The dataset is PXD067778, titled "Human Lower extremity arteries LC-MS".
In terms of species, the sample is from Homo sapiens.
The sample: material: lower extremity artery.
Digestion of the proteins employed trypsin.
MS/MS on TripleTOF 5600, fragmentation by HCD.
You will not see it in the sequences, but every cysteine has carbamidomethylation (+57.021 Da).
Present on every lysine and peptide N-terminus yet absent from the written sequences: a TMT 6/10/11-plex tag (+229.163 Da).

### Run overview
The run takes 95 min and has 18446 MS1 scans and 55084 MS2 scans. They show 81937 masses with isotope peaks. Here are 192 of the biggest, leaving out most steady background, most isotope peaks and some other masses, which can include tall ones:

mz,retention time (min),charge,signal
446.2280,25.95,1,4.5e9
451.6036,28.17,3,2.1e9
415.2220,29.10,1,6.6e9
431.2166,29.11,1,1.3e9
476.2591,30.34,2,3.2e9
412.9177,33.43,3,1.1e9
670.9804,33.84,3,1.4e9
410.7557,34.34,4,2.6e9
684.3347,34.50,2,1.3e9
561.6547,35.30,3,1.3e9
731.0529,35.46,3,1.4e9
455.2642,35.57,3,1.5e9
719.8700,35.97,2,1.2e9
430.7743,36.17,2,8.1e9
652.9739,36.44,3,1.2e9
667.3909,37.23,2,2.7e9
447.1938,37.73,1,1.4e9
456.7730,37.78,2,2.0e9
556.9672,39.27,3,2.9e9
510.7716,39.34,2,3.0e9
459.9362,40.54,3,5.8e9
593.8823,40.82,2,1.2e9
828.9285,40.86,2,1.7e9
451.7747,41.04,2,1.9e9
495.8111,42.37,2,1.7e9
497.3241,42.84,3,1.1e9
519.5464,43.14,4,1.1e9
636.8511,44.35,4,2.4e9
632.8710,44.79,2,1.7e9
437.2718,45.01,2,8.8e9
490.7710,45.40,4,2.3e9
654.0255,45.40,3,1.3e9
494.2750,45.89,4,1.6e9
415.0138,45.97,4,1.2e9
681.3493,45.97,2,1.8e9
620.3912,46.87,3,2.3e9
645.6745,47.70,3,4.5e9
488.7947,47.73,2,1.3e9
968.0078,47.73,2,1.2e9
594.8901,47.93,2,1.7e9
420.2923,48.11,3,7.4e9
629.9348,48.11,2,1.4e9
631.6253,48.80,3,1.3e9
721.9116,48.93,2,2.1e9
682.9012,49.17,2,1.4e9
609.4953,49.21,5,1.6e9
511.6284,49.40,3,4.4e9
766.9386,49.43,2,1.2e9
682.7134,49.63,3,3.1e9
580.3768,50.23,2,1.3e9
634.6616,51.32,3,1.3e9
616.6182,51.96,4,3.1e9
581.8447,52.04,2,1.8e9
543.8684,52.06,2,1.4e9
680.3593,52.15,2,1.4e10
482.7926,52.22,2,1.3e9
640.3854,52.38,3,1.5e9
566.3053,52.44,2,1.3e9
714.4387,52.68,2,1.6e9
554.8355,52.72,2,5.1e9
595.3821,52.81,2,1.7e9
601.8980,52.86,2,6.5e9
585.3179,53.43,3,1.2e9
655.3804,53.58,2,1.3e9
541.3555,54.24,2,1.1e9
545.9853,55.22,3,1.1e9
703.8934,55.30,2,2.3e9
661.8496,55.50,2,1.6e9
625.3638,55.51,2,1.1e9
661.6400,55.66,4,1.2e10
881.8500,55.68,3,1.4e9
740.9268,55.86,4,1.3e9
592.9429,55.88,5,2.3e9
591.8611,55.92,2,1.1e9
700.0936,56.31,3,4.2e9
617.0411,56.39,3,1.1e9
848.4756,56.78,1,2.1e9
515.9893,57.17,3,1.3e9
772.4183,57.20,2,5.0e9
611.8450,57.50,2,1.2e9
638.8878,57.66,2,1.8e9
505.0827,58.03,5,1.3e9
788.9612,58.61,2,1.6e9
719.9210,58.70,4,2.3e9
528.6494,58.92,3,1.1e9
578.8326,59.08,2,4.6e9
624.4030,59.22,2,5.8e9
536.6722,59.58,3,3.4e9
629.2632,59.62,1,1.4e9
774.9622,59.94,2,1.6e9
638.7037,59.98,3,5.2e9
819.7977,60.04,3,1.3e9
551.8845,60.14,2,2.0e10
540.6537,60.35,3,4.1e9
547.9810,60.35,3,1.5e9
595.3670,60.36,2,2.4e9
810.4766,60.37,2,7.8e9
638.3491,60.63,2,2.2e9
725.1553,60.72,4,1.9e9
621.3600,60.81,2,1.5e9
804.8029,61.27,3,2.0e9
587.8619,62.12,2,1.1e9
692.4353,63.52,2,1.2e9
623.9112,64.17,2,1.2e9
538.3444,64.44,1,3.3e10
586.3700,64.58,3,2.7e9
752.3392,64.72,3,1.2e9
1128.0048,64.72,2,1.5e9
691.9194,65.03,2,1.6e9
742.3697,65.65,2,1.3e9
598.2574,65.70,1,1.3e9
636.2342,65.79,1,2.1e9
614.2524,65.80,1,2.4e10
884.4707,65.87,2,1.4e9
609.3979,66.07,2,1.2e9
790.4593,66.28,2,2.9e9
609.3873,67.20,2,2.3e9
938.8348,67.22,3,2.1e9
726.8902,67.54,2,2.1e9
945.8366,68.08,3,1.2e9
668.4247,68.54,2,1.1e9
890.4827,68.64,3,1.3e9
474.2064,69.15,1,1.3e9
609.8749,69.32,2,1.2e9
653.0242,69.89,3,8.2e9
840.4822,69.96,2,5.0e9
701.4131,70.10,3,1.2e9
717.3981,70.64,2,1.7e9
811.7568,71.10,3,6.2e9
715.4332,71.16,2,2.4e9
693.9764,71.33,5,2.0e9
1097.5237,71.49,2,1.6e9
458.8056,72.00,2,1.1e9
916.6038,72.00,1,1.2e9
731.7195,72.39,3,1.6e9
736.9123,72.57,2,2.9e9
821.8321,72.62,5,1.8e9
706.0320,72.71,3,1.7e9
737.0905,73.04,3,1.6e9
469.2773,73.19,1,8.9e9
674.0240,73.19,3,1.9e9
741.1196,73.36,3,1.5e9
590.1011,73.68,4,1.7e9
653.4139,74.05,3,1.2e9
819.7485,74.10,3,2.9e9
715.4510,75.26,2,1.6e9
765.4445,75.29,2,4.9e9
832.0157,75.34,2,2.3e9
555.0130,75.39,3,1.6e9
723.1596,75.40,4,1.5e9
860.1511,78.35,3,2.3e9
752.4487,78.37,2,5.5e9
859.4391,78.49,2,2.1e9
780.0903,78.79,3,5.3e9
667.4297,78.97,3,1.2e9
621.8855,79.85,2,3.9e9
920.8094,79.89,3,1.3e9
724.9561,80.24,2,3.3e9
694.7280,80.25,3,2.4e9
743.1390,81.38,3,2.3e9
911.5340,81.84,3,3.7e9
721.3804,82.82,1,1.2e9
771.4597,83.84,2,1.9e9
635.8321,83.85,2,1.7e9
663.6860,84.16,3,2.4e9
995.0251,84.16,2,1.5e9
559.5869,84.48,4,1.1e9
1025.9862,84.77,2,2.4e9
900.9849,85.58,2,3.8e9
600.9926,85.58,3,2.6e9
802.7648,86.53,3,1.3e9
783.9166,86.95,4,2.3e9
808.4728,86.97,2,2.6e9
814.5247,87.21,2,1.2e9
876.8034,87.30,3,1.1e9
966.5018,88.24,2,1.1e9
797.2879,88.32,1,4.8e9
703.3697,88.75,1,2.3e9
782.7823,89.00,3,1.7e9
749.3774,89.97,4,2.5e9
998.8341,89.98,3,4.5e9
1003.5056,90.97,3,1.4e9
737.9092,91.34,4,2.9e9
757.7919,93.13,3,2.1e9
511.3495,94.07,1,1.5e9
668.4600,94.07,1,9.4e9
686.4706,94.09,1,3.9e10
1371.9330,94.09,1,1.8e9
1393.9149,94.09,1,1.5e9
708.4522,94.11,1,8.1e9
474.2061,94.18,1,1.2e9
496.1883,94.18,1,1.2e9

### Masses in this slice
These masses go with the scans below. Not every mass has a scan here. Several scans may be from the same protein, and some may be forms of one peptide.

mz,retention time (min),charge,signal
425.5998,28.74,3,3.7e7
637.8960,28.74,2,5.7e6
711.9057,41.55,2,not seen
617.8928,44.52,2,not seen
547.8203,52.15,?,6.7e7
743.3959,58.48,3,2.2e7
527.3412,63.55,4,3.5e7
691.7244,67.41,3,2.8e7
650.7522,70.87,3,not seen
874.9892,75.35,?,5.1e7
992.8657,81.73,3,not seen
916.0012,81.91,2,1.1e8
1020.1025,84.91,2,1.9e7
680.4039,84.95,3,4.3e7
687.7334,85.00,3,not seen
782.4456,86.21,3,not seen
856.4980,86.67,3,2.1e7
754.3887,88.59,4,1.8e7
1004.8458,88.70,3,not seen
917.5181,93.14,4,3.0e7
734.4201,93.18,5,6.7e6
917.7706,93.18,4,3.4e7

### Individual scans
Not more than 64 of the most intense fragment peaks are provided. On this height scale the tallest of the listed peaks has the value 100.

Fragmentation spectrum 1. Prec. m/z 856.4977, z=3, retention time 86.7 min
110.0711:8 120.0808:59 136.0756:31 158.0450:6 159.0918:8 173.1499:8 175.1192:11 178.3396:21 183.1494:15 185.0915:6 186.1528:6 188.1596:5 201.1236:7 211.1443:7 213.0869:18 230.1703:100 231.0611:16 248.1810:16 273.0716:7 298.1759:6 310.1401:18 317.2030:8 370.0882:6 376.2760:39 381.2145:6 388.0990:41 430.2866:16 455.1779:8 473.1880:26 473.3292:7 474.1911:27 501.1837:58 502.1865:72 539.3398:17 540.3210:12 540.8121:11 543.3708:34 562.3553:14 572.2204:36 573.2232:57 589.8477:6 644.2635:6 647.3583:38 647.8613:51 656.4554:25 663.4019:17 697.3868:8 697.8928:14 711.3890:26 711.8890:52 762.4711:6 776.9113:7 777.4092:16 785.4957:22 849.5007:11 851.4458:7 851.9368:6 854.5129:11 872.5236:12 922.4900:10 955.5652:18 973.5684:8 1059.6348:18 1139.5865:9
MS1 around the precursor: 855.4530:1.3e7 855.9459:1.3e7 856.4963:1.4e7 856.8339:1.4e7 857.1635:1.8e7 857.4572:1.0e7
Ions assigned:
m/z 376.2760: y1 +K
m/z 562.3553: y2 +W
m/z 663.4019: y3 +T
m/z 762.4711: y4 +V
m/z 849.5007: y5 +S
m/z 1059.6348: y7 +PI
m/z 317.2030: b1 +S
m/z 430.2866: b2 +I
m/z 543.3708: b3 +I
m/z 656.4554: b4 +L
m/z 785.4957: b5 +E
m/z 872.5236: b6 +S
m/z 973.5684: b7 +T
m/z 854.5129: b6-H2O
m/z 955.5652: b7-H2O
m/z 298.1759: internal PIS
m/z 136.0756: Y immonium
m/z 159.0918: W immonium
m/z 230.1703: tag ion
Candidate: SIILESTYTGTLPISVTWK (confidence 99%)

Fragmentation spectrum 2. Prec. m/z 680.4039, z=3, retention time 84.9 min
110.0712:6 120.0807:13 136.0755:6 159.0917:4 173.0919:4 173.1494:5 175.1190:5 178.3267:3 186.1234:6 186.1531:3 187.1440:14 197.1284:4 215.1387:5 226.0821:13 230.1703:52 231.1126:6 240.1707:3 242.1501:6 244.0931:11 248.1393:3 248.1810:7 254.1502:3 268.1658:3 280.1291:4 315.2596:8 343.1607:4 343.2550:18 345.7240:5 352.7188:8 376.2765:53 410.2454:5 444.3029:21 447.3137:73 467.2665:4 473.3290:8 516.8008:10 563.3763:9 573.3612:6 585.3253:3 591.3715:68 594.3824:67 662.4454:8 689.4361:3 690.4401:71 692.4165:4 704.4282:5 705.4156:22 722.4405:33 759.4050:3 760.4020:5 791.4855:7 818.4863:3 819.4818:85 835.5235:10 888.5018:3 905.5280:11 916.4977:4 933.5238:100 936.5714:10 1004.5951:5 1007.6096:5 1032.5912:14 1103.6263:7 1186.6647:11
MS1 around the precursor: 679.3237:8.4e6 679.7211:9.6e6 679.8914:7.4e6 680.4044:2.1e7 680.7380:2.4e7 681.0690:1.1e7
Ions assigned:
m/z 376.2765: y1 +K
m/z 447.3137: y2 +A
m/z 594.3824: y3 +F
m/z 722.4405: y4 +Q
m/z 835.5235: y5 +L
m/z 936.5714: y6 +T
m/z 1007.6096: y7 +A
m/z 343.2550: b1 +I
m/z 444.3029: b2 +T
m/z 591.3715: b3 +F
m/z 690.4401: b4 +V
m/z 819.4818: b5 +E
m/z 933.5238: b6 +N
m/z 1032.5912: b7 +V
m/z 1103.6263: b8 +A
m/z 704.4282: y4-H2O
m/z 705.4156: y4-NH3
m/z 573.3612: b3-H2O
m/z 916.4977: b6-NH3
m/z 1186.6647: b9-H2O
m/z 315.2596: a1
m/z 563.3763: a3
m/z 662.4454: a4
m/z 791.4855: a5
m/z 905.5280: a6
m/z 1004.5951: a7
m/z 173.0919: internal AT
m/z 187.1440: internal TL-CO
m/z 197.1284: internal TL-H2O
m/z 215.1387: internal TL
m/z 226.0821: internal EN-H2O
m/z 242.1501: internal LQ
m/z 244.0931: internal EN
m/z 343.1607: internal VEN
m/z 120.0807: F immonium
m/z 230.1703: tag ion
Candidate: ITFVENVATLQFAK (confidence 99%)

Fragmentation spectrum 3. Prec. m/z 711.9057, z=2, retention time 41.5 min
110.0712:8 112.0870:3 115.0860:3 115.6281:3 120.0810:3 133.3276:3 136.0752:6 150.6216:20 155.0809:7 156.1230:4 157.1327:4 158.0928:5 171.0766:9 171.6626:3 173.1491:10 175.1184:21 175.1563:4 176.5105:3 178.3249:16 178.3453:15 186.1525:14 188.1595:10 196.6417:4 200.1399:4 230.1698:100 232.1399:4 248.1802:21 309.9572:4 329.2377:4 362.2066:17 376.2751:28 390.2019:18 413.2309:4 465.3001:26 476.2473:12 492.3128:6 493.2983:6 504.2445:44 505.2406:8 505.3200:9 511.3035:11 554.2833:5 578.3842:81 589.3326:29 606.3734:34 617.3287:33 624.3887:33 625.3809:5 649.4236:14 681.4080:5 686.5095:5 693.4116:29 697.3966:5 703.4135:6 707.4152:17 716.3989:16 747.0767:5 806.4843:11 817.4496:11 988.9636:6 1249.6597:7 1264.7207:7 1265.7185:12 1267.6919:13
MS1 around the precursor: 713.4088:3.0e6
Ions assigned:
m/z 376.2751: y1 +K
m/z 505.3200: y2 +E
m/z 606.3734: y3 +T
m/z 707.4152: y4 +T
m/z 806.4843: y5 +V
m/z 390.2019: b1 +C
m/z 504.2445: b2 +N
m/z 617.3287: b3 +I
m/z 716.3989: b4 +V
m/z 817.4496: b5 +T
m/z 362.2066: a1
m/z 476.2473: a2
m/z 589.3326: a3
m/z 230.1698: tag ion
Candidate: CNIVTTEK (confidence 99%)

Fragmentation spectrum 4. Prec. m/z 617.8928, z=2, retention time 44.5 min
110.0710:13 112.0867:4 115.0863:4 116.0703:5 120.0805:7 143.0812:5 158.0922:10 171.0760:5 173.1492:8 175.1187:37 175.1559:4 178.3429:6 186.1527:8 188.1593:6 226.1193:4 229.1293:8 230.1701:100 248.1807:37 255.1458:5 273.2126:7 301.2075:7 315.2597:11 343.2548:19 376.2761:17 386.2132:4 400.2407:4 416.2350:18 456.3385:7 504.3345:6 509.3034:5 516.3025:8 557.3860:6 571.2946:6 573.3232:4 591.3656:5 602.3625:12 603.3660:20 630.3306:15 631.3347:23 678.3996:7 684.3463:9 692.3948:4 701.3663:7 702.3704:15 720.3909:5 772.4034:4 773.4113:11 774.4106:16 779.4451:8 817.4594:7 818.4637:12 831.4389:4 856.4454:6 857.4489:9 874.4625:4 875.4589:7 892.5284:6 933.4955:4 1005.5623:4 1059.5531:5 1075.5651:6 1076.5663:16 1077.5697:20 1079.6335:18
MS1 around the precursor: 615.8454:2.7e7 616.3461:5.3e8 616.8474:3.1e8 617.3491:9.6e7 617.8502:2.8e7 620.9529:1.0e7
Ions assigned:
m/z 376.2761: y1 +K
m/z 504.3345: y2 +Q
m/z 591.3656: y3 +S
m/z 678.3996: y4 +S
m/z 779.4451: y5 +T
m/z 892.5284: y6 +L
m/z 343.2548: b1 +L
m/z 456.3385: b2 +L
m/z 557.3860: b3 +T
m/z 315.2597: a1
m/z 230.1701: tag ion
Candidate: LLTSSQK (confidence 90%)
Likely interfering peptide: ADVDAATLAR/2 at m/z 616.35, with y1 175.1187, b2 416.2350, y6 602.3625, b4 630.3306, b5 701.3663, b6 772.4034

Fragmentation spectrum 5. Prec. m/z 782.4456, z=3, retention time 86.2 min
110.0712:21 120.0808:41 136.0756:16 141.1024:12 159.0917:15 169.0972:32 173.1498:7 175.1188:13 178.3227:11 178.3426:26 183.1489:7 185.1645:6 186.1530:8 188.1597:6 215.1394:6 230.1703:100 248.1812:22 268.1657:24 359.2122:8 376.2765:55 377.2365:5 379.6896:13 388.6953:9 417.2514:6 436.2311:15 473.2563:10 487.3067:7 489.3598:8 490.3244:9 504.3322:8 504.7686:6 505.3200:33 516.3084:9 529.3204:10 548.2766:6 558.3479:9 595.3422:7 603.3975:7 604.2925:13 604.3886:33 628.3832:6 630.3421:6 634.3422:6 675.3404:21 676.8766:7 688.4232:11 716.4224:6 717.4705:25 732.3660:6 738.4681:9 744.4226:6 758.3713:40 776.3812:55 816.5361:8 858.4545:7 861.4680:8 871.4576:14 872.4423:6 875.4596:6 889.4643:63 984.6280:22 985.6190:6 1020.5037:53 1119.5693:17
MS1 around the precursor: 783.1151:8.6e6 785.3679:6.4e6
Ions assigned:
m/z 376.2765: y1 +K
m/z 505.3200: y2 +E
m/z 604.3886: y3 +V
m/z 717.4705: y4 +I
m/z 816.5361: y5 +V
m/z 984.6280: y7 +PA
m/z 359.2122: b1 +E
m/z 473.2563: b2 +N
m/z 604.2925: b3 +M
m/z 675.3404: b4 +A
m/z 776.3812: b5 +T
m/z 889.4643: b6 +L
m/z 1020.5037: b7 +M
m/z 1119.5693: b8 +V
m/z 487.3067: y2-H2O
m/z 758.3713: b5-H2O
m/z 871.4576: b6-H2O
m/z 872.4423: b6-NH3
m/z 861.4680: a6
m/z 141.1024: internal PA-CO
m/z 169.0972: internal PA
m/z 215.1394: internal TL
m/z 268.1657: internal PAV
m/z 230.1703: tag ion
Candidate: ENMATLMVLEPAVIVEK (confidence 99%)

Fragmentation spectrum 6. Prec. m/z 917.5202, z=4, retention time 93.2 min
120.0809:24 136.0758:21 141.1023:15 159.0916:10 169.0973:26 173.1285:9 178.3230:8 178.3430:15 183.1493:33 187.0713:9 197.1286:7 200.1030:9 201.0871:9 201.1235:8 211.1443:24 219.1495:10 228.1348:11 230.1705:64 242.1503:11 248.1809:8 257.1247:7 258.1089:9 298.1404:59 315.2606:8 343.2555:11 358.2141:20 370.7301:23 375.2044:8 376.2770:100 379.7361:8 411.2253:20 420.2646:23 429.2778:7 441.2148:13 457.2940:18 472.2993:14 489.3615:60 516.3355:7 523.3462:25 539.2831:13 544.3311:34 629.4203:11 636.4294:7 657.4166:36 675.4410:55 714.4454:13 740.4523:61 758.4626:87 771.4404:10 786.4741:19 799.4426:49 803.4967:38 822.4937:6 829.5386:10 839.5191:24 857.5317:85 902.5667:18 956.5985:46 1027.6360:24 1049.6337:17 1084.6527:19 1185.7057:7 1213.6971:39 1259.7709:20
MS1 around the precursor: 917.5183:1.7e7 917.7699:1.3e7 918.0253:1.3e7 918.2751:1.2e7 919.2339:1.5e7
Ions assigned:
m/z 376.2770: y1 +K
m/z 489.3615: y2 +L
m/z 675.4410: y3 +W
m/z 803.4967: y4 +Q
m/z 902.5667: y5 +V
m/z 1049.6337: y6 +F
m/z 1259.7709: y8 +PI
m/z 343.2555: b1 +L
m/z 457.2940: b2 +N
m/z 544.3311: b3 +S
m/z 657.4166: b4 +L
m/z 758.4626: b5 +T
m/z 857.5317: b6 +V
m/z 956.5985: b7 +V
m/z 1027.6360: b8 +A
m/z 1084.6527: b9 +G
m/z 1213.6971: b10 +E
m/z 786.4741: y4-NH3
m/z 740.4523: b5-H2O
m/z 839.5191: b6-H2O
m/z 315.2606: a1
m/z 516.3355: a3
m/z 629.4203: a4
m/z 829.5386: a6
m/z 1185.7057: a10
m/z 141.1023: internal PA-CO
m/z 169.0973: internal PA
m/z 173.1285: internal SL-CO
m/z 183.1493: internal PI-CO
m/z 187.0713: internal GE
m/z 200.1030: internal QA
m/z 201.0871: internal AE
m/z 201.1235: internal SL
m/z 211.1443: internal PI
m/z 228.1348: internal VQ
m/z 242.1503: internal LQ
m/z 257.1247: internal GAQ
m/z 258.1089: internal AGE
m/z 298.1404: internal EPA
m/z 358.2141: internal PIF
m/z 375.2044: internal FVQ
m/z 411.2253: internal PAEL
m/z 539.2831: internal PAELQ
m/z 120.0809: F immonium
m/z 159.0916: W immonium
m/z 230.1705: tag ion
Candidate: LNSLTVVAGEPAELQASIEGAQPIFVQWLK (confidence 99%)

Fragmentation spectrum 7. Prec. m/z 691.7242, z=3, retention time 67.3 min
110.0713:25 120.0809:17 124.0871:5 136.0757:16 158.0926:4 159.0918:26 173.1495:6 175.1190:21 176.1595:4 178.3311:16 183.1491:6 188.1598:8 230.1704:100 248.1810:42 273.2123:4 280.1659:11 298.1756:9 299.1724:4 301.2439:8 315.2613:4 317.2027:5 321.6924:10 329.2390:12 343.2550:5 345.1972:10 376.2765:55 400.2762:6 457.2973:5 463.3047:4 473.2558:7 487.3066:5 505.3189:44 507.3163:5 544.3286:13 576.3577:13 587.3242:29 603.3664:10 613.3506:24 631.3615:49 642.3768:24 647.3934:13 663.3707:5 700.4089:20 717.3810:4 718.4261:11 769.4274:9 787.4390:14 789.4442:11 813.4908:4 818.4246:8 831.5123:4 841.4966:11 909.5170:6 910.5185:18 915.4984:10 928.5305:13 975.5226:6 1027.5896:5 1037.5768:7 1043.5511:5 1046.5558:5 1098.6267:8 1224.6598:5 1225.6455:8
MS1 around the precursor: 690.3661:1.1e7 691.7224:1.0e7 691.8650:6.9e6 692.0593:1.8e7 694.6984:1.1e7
Ions assigned:
m/z 376.2765: y1 +K
m/z 505.3189: y2 +E
m/z 642.3768: y3 +H
m/z 321.6924: y3++
m/z 789.4442: y4 +F
m/z 975.5226: y5 +W
m/z 1046.5558: y6 +A
m/z 329.2390: b1 +V
m/z 400.2762: b2 +A
m/z 457.2973: b3 +G
m/z 544.3286: b4 +S
m/z 631.3615: b5 +S
m/z 841.4966: b7 +PI
m/z 928.5305: b8 +S
m/z 1027.5896: b9 +V
m/z 1098.6267: b10 +A
m/z 487.3066: y2-H2O
m/z 613.3506: b5-H2O
m/z 910.5185: b8-H2O
m/z 301.2439: a1
m/z 603.3664: a5
m/z 280.1659: internal SPI-H2O
m/z 298.1756: internal SPI
m/z 110.0713: H immonium
m/z 120.0809: F immonium
m/z 159.0918: W immonium
m/z 230.1704: tag ion
Candidate: VAGSSPISVAWFHEK (confidence 99%)

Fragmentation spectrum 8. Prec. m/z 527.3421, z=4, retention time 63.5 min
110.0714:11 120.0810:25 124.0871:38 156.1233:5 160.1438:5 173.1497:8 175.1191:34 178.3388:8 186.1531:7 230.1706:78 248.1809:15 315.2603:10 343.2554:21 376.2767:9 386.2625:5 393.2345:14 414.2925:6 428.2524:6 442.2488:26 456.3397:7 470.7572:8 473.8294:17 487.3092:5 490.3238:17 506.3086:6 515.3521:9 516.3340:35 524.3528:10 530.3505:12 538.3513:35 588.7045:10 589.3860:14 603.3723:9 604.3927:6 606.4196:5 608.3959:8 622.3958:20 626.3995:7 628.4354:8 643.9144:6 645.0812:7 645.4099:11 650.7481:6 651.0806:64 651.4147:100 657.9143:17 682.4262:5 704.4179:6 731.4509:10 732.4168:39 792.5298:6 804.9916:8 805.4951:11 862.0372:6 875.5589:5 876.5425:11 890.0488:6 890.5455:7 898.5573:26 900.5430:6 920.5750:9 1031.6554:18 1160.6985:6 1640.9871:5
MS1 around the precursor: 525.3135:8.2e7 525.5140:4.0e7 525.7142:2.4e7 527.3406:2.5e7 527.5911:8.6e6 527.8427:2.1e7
Ions assigned:
m/z 175.1191: y1 +R
m/z 792.5298: y4 +FLK
m/z 1031.6554: y7 +PAA
m/z 516.3340: y7++
m/z 1160.6985: y8 +E
m/z 588.7045: y11+++ +FVK
m/z 343.2554: b1 +L
m/z 490.3238: b2 +F
m/z 473.8294: b4++ +VK
m/z 538.3513: b5++ +E
m/z 622.3958: b7++ +PA
m/z 657.9143: b8++ +A
m/z 731.4509: b9++ +F
m/z 515.3521: y2-NH3
m/z 628.4354: y3-NH3
m/z 315.2603: a1
m/z 120.0810: F immonium
m/z 230.1706: tag ion
Candidate: LFVKEPAAFLKR (confidence 99%)

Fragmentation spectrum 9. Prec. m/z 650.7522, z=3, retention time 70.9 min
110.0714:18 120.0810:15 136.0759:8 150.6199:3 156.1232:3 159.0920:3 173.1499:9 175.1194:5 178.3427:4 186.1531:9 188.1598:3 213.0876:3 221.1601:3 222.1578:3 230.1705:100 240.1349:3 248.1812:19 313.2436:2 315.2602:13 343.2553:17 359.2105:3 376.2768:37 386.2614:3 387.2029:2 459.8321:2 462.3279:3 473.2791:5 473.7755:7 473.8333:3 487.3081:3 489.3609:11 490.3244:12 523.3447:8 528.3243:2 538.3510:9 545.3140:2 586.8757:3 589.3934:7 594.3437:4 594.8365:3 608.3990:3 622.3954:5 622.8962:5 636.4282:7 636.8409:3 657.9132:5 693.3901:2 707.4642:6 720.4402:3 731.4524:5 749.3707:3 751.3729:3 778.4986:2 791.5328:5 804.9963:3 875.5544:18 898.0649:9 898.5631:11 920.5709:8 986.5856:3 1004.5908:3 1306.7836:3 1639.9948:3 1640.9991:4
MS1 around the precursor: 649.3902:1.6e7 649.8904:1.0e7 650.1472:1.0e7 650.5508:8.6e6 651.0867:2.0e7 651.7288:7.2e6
Relative to scan 8, this peptide measures about 156.10 Da lighter. Shared peaks include that scan's b1, b2, b4++, b5++, b7++, b8++ and b9++. Moved by the same mass: scan 8's y4 to 636.4282 (y3 here), y7 to 875.5544 (y6 here), y8 to 1004.5908 (y7 here).
Ions assigned:
m/z 376.2768: y1 +K
m/z 489.3609: y2 +L
m/z 636.4282: y3 +F
m/z 707.4642: y4 +A
m/z 778.4986: y5 +A
m/z 875.5544: y6 +P
m/z 1004.5908: y7 +E
m/z 343.2553: b1 +L
m/z 490.3244: b2 +F
m/z 589.3934: b3 +V
m/z 473.8333: b4++ +K
m/z 538.3510: b5++ +E
m/z 586.8757: b6++ +P
m/z 622.3954: b7++ +A
m/z 657.9132: b8++ +A
m/z 731.4524: b9++ +F
m/z 986.5856: y7-H2O
m/z 315.2602: a1
m/z 462.3279: a2
m/z 240.1349: internal PAA
m/z 387.2029: internal PAAF
m/z 120.0810: F immonium
m/z 230.1705: tag ion
m/z 622.8962: b7++ isotope
Candidate: LFVKEPAAFLK (confidence 99%)

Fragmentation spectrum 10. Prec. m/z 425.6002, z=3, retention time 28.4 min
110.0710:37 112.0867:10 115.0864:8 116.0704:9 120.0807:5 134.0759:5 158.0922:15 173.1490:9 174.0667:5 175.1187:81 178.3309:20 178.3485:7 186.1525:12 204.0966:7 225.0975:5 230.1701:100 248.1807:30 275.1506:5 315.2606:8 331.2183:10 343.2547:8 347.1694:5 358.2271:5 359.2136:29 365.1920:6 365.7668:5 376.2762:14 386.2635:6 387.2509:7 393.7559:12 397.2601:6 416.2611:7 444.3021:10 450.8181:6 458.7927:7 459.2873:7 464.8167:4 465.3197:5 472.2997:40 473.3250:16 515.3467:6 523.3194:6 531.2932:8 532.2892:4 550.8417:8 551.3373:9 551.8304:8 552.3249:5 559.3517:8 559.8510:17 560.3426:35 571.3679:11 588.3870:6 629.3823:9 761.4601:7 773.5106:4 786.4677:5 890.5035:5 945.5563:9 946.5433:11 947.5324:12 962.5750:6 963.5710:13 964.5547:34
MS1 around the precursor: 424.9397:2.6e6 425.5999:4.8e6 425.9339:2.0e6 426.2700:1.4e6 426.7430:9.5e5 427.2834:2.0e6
Ions assigned:
m/z 175.1187: y1 +R
m/z 347.1694: y3 +GD
m/z 458.7927: y6++ +LVK
m/z 359.2136: b1 +E
m/z 472.2997: b2 +L
m/z 571.3679: b3 +V
m/z 464.8167: b4++ +K
m/z 550.8417: b6++ +GD
m/z 158.0922: y1-NH3
m/z 786.4677: y5-NH3
m/z 331.2183: a1
m/z 444.3021: a2
m/z 629.3823: internal VKGD
m/z 112.0867: R-NH3 immonium
m/z 230.1701: tag ion
m/z 465.3197: b4++ isotope
Candidate: ELVKGDR (confidence 90%)

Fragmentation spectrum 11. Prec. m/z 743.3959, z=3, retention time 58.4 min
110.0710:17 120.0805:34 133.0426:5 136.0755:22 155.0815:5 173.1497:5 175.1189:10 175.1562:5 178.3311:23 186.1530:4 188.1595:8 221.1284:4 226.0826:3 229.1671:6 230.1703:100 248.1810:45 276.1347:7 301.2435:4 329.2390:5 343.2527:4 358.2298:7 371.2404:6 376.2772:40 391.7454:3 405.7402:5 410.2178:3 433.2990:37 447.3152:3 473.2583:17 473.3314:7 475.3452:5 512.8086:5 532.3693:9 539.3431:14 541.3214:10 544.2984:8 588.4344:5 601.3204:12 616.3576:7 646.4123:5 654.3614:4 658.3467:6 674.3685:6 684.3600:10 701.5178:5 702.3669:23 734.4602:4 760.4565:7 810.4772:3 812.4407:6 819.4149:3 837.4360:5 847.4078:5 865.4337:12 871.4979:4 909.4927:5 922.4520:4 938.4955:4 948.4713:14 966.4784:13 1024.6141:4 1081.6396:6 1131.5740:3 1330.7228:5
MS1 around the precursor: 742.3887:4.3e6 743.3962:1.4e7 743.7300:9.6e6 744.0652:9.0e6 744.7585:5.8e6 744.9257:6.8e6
Ions assigned:
m/z 376.2772: y1 +K
m/z 433.2990: y2 +G
m/z 532.3693: y3 +V
m/z 646.4123: y4 +N
m/z 760.4565: y5 +N
m/z 358.2298: b1 +Q
m/z 473.2583: b2 +D
m/z 544.2984: b3 +A
m/z 601.3204: b4 +G
m/z 702.3669: b5 +T
m/z 865.4337: b6 +Y
m/z 966.4784: b7 +T
m/z 871.4979: y6-NH3
m/z 684.3600: b5-H2O
m/z 948.4713: b7-H2O
m/z 674.3685: a5
m/z 837.4360: a6
m/z 276.1347: internal FQ
m/z 120.0805: F immonium
m/z 136.0755: Y immonium
m/z 230.1703: tag ion
Candidate: QDAGTYTFQVQNNVGK (confidence 99%)

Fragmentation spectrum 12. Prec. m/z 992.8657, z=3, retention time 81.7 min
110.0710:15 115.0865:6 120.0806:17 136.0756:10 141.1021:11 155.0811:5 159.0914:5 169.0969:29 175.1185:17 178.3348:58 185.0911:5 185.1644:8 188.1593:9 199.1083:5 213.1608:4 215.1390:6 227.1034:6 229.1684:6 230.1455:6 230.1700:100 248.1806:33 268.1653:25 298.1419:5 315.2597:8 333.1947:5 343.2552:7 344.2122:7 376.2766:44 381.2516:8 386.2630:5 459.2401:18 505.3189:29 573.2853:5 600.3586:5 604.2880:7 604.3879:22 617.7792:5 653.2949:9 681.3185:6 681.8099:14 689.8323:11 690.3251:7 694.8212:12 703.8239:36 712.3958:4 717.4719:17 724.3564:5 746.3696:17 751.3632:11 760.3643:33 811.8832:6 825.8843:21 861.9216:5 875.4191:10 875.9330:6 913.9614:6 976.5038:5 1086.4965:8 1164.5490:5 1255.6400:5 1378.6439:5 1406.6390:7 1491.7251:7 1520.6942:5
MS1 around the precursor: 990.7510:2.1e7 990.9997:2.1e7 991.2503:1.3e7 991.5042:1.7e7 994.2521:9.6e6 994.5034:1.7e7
Ions assigned:
m/z 376.2766: y1 +K
m/z 505.3189: y2 +E
m/z 604.3879: y3 +V
m/z 717.4719: y4 +I
m/z 344.2122: b1 +N
m/z 459.2401: b2 +D
m/z 573.2853: b4 +GG
m/z 617.7792: b9++
m/z 653.2949: b10++ +A
m/z 1406.6390: b11 +T
m/z 703.8239: b11++
m/z 760.3643: b12++ +L
m/z 825.8843: b13++ +M
m/z 875.4191: b14++ +V
m/z 694.8212: b11-H2O++
m/z 751.3632: b12-H2O++
m/z 1378.6439: a11
m/z 268.1653: internal PAV
m/z 298.1419: internal EPA
m/z 381.2516: internal PAVI
m/z 230.1700: tag ion
Candidate: NDGGMRENMATLMVLEPAVIVEK at M+1 (confidence 99%)

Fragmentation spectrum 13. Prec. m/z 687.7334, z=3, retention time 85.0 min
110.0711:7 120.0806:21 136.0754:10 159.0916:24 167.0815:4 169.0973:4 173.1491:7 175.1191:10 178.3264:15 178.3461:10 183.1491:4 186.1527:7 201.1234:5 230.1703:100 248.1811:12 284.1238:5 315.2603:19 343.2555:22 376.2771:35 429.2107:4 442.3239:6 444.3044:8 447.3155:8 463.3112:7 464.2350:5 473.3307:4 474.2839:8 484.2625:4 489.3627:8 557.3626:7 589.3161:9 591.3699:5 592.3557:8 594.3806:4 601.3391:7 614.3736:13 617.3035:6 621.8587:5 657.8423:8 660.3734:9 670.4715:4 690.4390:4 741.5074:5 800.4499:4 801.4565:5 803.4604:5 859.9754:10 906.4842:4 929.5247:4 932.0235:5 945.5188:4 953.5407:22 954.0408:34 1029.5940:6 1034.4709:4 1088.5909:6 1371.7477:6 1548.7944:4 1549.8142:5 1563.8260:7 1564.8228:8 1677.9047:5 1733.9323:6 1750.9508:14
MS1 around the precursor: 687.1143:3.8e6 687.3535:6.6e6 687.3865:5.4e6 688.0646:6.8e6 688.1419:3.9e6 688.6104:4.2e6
Ions assigned: -
Candidate: none found

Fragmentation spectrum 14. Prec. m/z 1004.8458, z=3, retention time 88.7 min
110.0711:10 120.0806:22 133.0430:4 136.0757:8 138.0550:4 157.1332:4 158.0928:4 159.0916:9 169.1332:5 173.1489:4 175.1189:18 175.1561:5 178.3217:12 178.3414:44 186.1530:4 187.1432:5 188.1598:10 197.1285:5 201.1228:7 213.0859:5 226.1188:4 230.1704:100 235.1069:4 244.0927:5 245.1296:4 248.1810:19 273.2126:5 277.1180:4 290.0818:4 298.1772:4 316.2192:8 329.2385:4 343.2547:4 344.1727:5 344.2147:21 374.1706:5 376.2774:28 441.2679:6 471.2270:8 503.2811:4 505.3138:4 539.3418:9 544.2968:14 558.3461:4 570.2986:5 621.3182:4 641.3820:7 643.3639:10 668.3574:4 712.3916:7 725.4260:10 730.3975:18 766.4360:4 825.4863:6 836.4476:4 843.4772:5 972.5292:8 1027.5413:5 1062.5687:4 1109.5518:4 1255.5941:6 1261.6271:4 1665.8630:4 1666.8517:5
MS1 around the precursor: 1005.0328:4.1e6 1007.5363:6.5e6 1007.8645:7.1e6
Ions assigned:
m/z 376.2774: y1 +K
m/z 539.3418: y2 +Y
m/z 725.4260: y3 +W
m/z 344.2147: b1 +N
m/z 544.2968: b3 +AE
m/z 643.3639: b4 +V
m/z 730.3975: b5 +S
m/z 843.4772: b6 +L
m/z 972.5292: b7 +E
m/z 712.3916: b5-H2O
m/z 316.2192: a1
m/z 374.1706: internal PFE
m/z 471.2270: internal PPFE
m/z 570.2986: internal PPFEV
m/z 120.0806: F immonium
m/z 133.0430: C(cam) immonium
m/z 136.0757: Y immonium
m/z 159.0916: W immonium
m/z 230.1704: tag ion
Candidate: NAEVSLECELSGTPPFEVVWYK (confidence 90%)

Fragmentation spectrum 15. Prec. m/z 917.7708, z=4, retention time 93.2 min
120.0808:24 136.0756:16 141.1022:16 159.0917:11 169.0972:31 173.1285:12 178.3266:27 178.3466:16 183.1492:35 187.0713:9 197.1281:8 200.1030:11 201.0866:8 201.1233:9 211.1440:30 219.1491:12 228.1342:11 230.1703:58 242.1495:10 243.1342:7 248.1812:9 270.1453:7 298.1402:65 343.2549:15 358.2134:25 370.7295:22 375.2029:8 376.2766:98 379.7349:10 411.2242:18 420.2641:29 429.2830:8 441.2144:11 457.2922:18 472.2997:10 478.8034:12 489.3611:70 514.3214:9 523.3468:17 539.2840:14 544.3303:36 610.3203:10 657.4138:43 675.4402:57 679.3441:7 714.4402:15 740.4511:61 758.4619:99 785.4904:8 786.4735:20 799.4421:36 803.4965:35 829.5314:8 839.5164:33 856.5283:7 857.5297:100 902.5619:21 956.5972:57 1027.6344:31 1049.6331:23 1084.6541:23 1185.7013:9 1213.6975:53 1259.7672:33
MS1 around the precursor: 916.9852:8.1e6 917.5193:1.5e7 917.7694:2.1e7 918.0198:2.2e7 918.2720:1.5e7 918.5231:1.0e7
Ions assigned:
m/z 376.2766: y1 +K
m/z 489.3611: y2 +L
m/z 675.4402: y3 +W
m/z 803.4965: y4 +Q
m/z 902.5619: y5 +V
m/z 1049.6331: y6 +F
m/z 1259.7672: y8 +PI
m/z 343.2549: b1 +L
m/z 457.2922: b2 +N
m/z 544.3303: b3 +S
m/z 657.4138: b4 +L
m/z 758.4619: b5 +T
m/z 857.5297: b6 +V
m/z 956.5972: b7 +V
m/z 1027.6344: b8 +A
m/z 1084.6541: b9 +G
m/z 1213.6975: b10 +E
m/z 785.4904: y4-H2O
m/z 786.4735: y4-NH3
m/z 740.4511: b5-H2O
m/z 839.5164: b6-H2O
m/z 829.5314: a6
m/z 1185.7013: a10
m/z 141.1022: internal PA-CO
m/z 169.0972: internal PA
m/z 173.1285: internal SL-CO
m/z 183.1492: internal PI-CO
m/z 187.0713: internal GE
m/z 200.1030: internal QA
m/z 201.0866: internal AE
m/z 201.1233: internal SL
m/z 211.1440: internal PI
m/z 228.1342: internal VQ
m/z 242.1495: internal LQ
m/z 243.1342: internal EL
m/z 298.1402: internal EPA
m/z 358.2134: internal PIF
m/z 375.2029: internal FVQ
m/z 411.2242: internal PAEL
m/z 539.2840: internal PAELQ
m/z 610.3203: internal PAELQA
m/z 120.0808: F immonium
m/z 159.0917: W immonium
m/z 230.1703: tag ion
Candidate: LNSLTVVAGEPAELQASIEGAQPIFVQWLK at M+1 (confidence 98%)

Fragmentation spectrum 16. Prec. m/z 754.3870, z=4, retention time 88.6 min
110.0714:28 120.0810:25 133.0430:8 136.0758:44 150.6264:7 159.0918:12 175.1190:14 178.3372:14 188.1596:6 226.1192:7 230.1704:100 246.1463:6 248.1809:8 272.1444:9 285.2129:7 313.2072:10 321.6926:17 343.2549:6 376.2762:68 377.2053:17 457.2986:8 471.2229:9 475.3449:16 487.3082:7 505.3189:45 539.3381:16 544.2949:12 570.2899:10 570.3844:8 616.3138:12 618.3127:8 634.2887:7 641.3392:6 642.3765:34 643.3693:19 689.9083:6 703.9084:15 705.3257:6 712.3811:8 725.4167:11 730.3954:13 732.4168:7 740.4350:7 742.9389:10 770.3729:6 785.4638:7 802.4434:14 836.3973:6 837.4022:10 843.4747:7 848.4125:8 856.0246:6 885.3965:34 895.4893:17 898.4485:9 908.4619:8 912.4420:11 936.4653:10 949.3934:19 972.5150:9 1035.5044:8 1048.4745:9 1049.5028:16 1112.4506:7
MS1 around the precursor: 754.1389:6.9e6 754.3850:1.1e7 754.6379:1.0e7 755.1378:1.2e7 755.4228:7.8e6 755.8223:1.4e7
Ions assigned:
m/z 376.2762: y1 +K
m/z 539.3381: y2 +Y
m/z 725.4167: y3 +W
m/z 544.2949: b3 +NAE
m/z 643.3693: b4 +V
m/z 730.3954: b5 +S
m/z 843.4747: b6 +L
m/z 972.5150: b7 +E
m/z 712.3811: b5-H2O
m/z 471.2229: internal PPFE
m/z 570.2899: internal PPFEV
m/z 120.0810: F immonium
m/z 133.0430: C(cam) immonium
m/z 136.0758: Y immonium
m/z 159.0918: W immonium
m/z 230.1704: tag ion
Candidate: NAEVSLECELSGTPPFEVVWYK at M+2 (confidence 85%)

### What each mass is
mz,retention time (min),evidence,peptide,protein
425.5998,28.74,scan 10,ELVKGDR,TTN
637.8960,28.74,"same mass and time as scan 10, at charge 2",ELVKGDR,TTN
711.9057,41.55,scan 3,CNIVTTEK,TTN
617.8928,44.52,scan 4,LLTSSQK,TTN
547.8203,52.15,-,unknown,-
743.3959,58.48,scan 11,QDAGTYTFQVQNNVGK,TTN
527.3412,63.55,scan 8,LFVKEPAAFLKR,TTN
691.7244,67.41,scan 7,VAGSSPISVAWFHEK,TTN
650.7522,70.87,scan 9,LFVKEPAAFLK,TTN
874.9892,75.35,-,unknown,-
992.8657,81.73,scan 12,NDGGMRENMATLMVLEPAVIVEK at M+1,TTN
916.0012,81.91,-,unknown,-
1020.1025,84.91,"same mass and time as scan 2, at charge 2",ITFVENVATLQFAK,TTN
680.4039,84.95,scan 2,ITFVENVATLQFAK,TTN
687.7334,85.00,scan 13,unknown,-
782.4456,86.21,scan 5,ENMATLMVLEPAVIVEK,TTN
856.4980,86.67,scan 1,SIILESTYTGTLPISVTWK,TTN
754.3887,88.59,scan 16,NAEVSLECELSGTPPFEVVWYK at M+2,TTN
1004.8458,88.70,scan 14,NAEVSLECELSGTPPFEVVWYK,TTN
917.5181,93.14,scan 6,LNSLTVVAGEPAELQASIEGAQPIFVQWLK,TTN
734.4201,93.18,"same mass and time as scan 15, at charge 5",LNSLTVVAGEPAELQASIEGAQPIFVQWLK at M+1,TTN
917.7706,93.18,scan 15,LNSLTVVAGEPAELQASIEGAQPIFVQWLK at M+1,TTN

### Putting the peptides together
- Scans 1, 2, 3, 4, 5, 6, 7, 8, 9, 10, 11, 12, 14, 15 and 16: 13 peptides of Titin (TTN, Q8WZ42). These scans cover residues 6458-6479, 6543-6572, 6586-6599, 6614-6636, 6670-6676, 6696-6711, 6750-6764, 6859-6865, 6907-6918, 6929-6947 and 6959-6966 of its 34350 residues.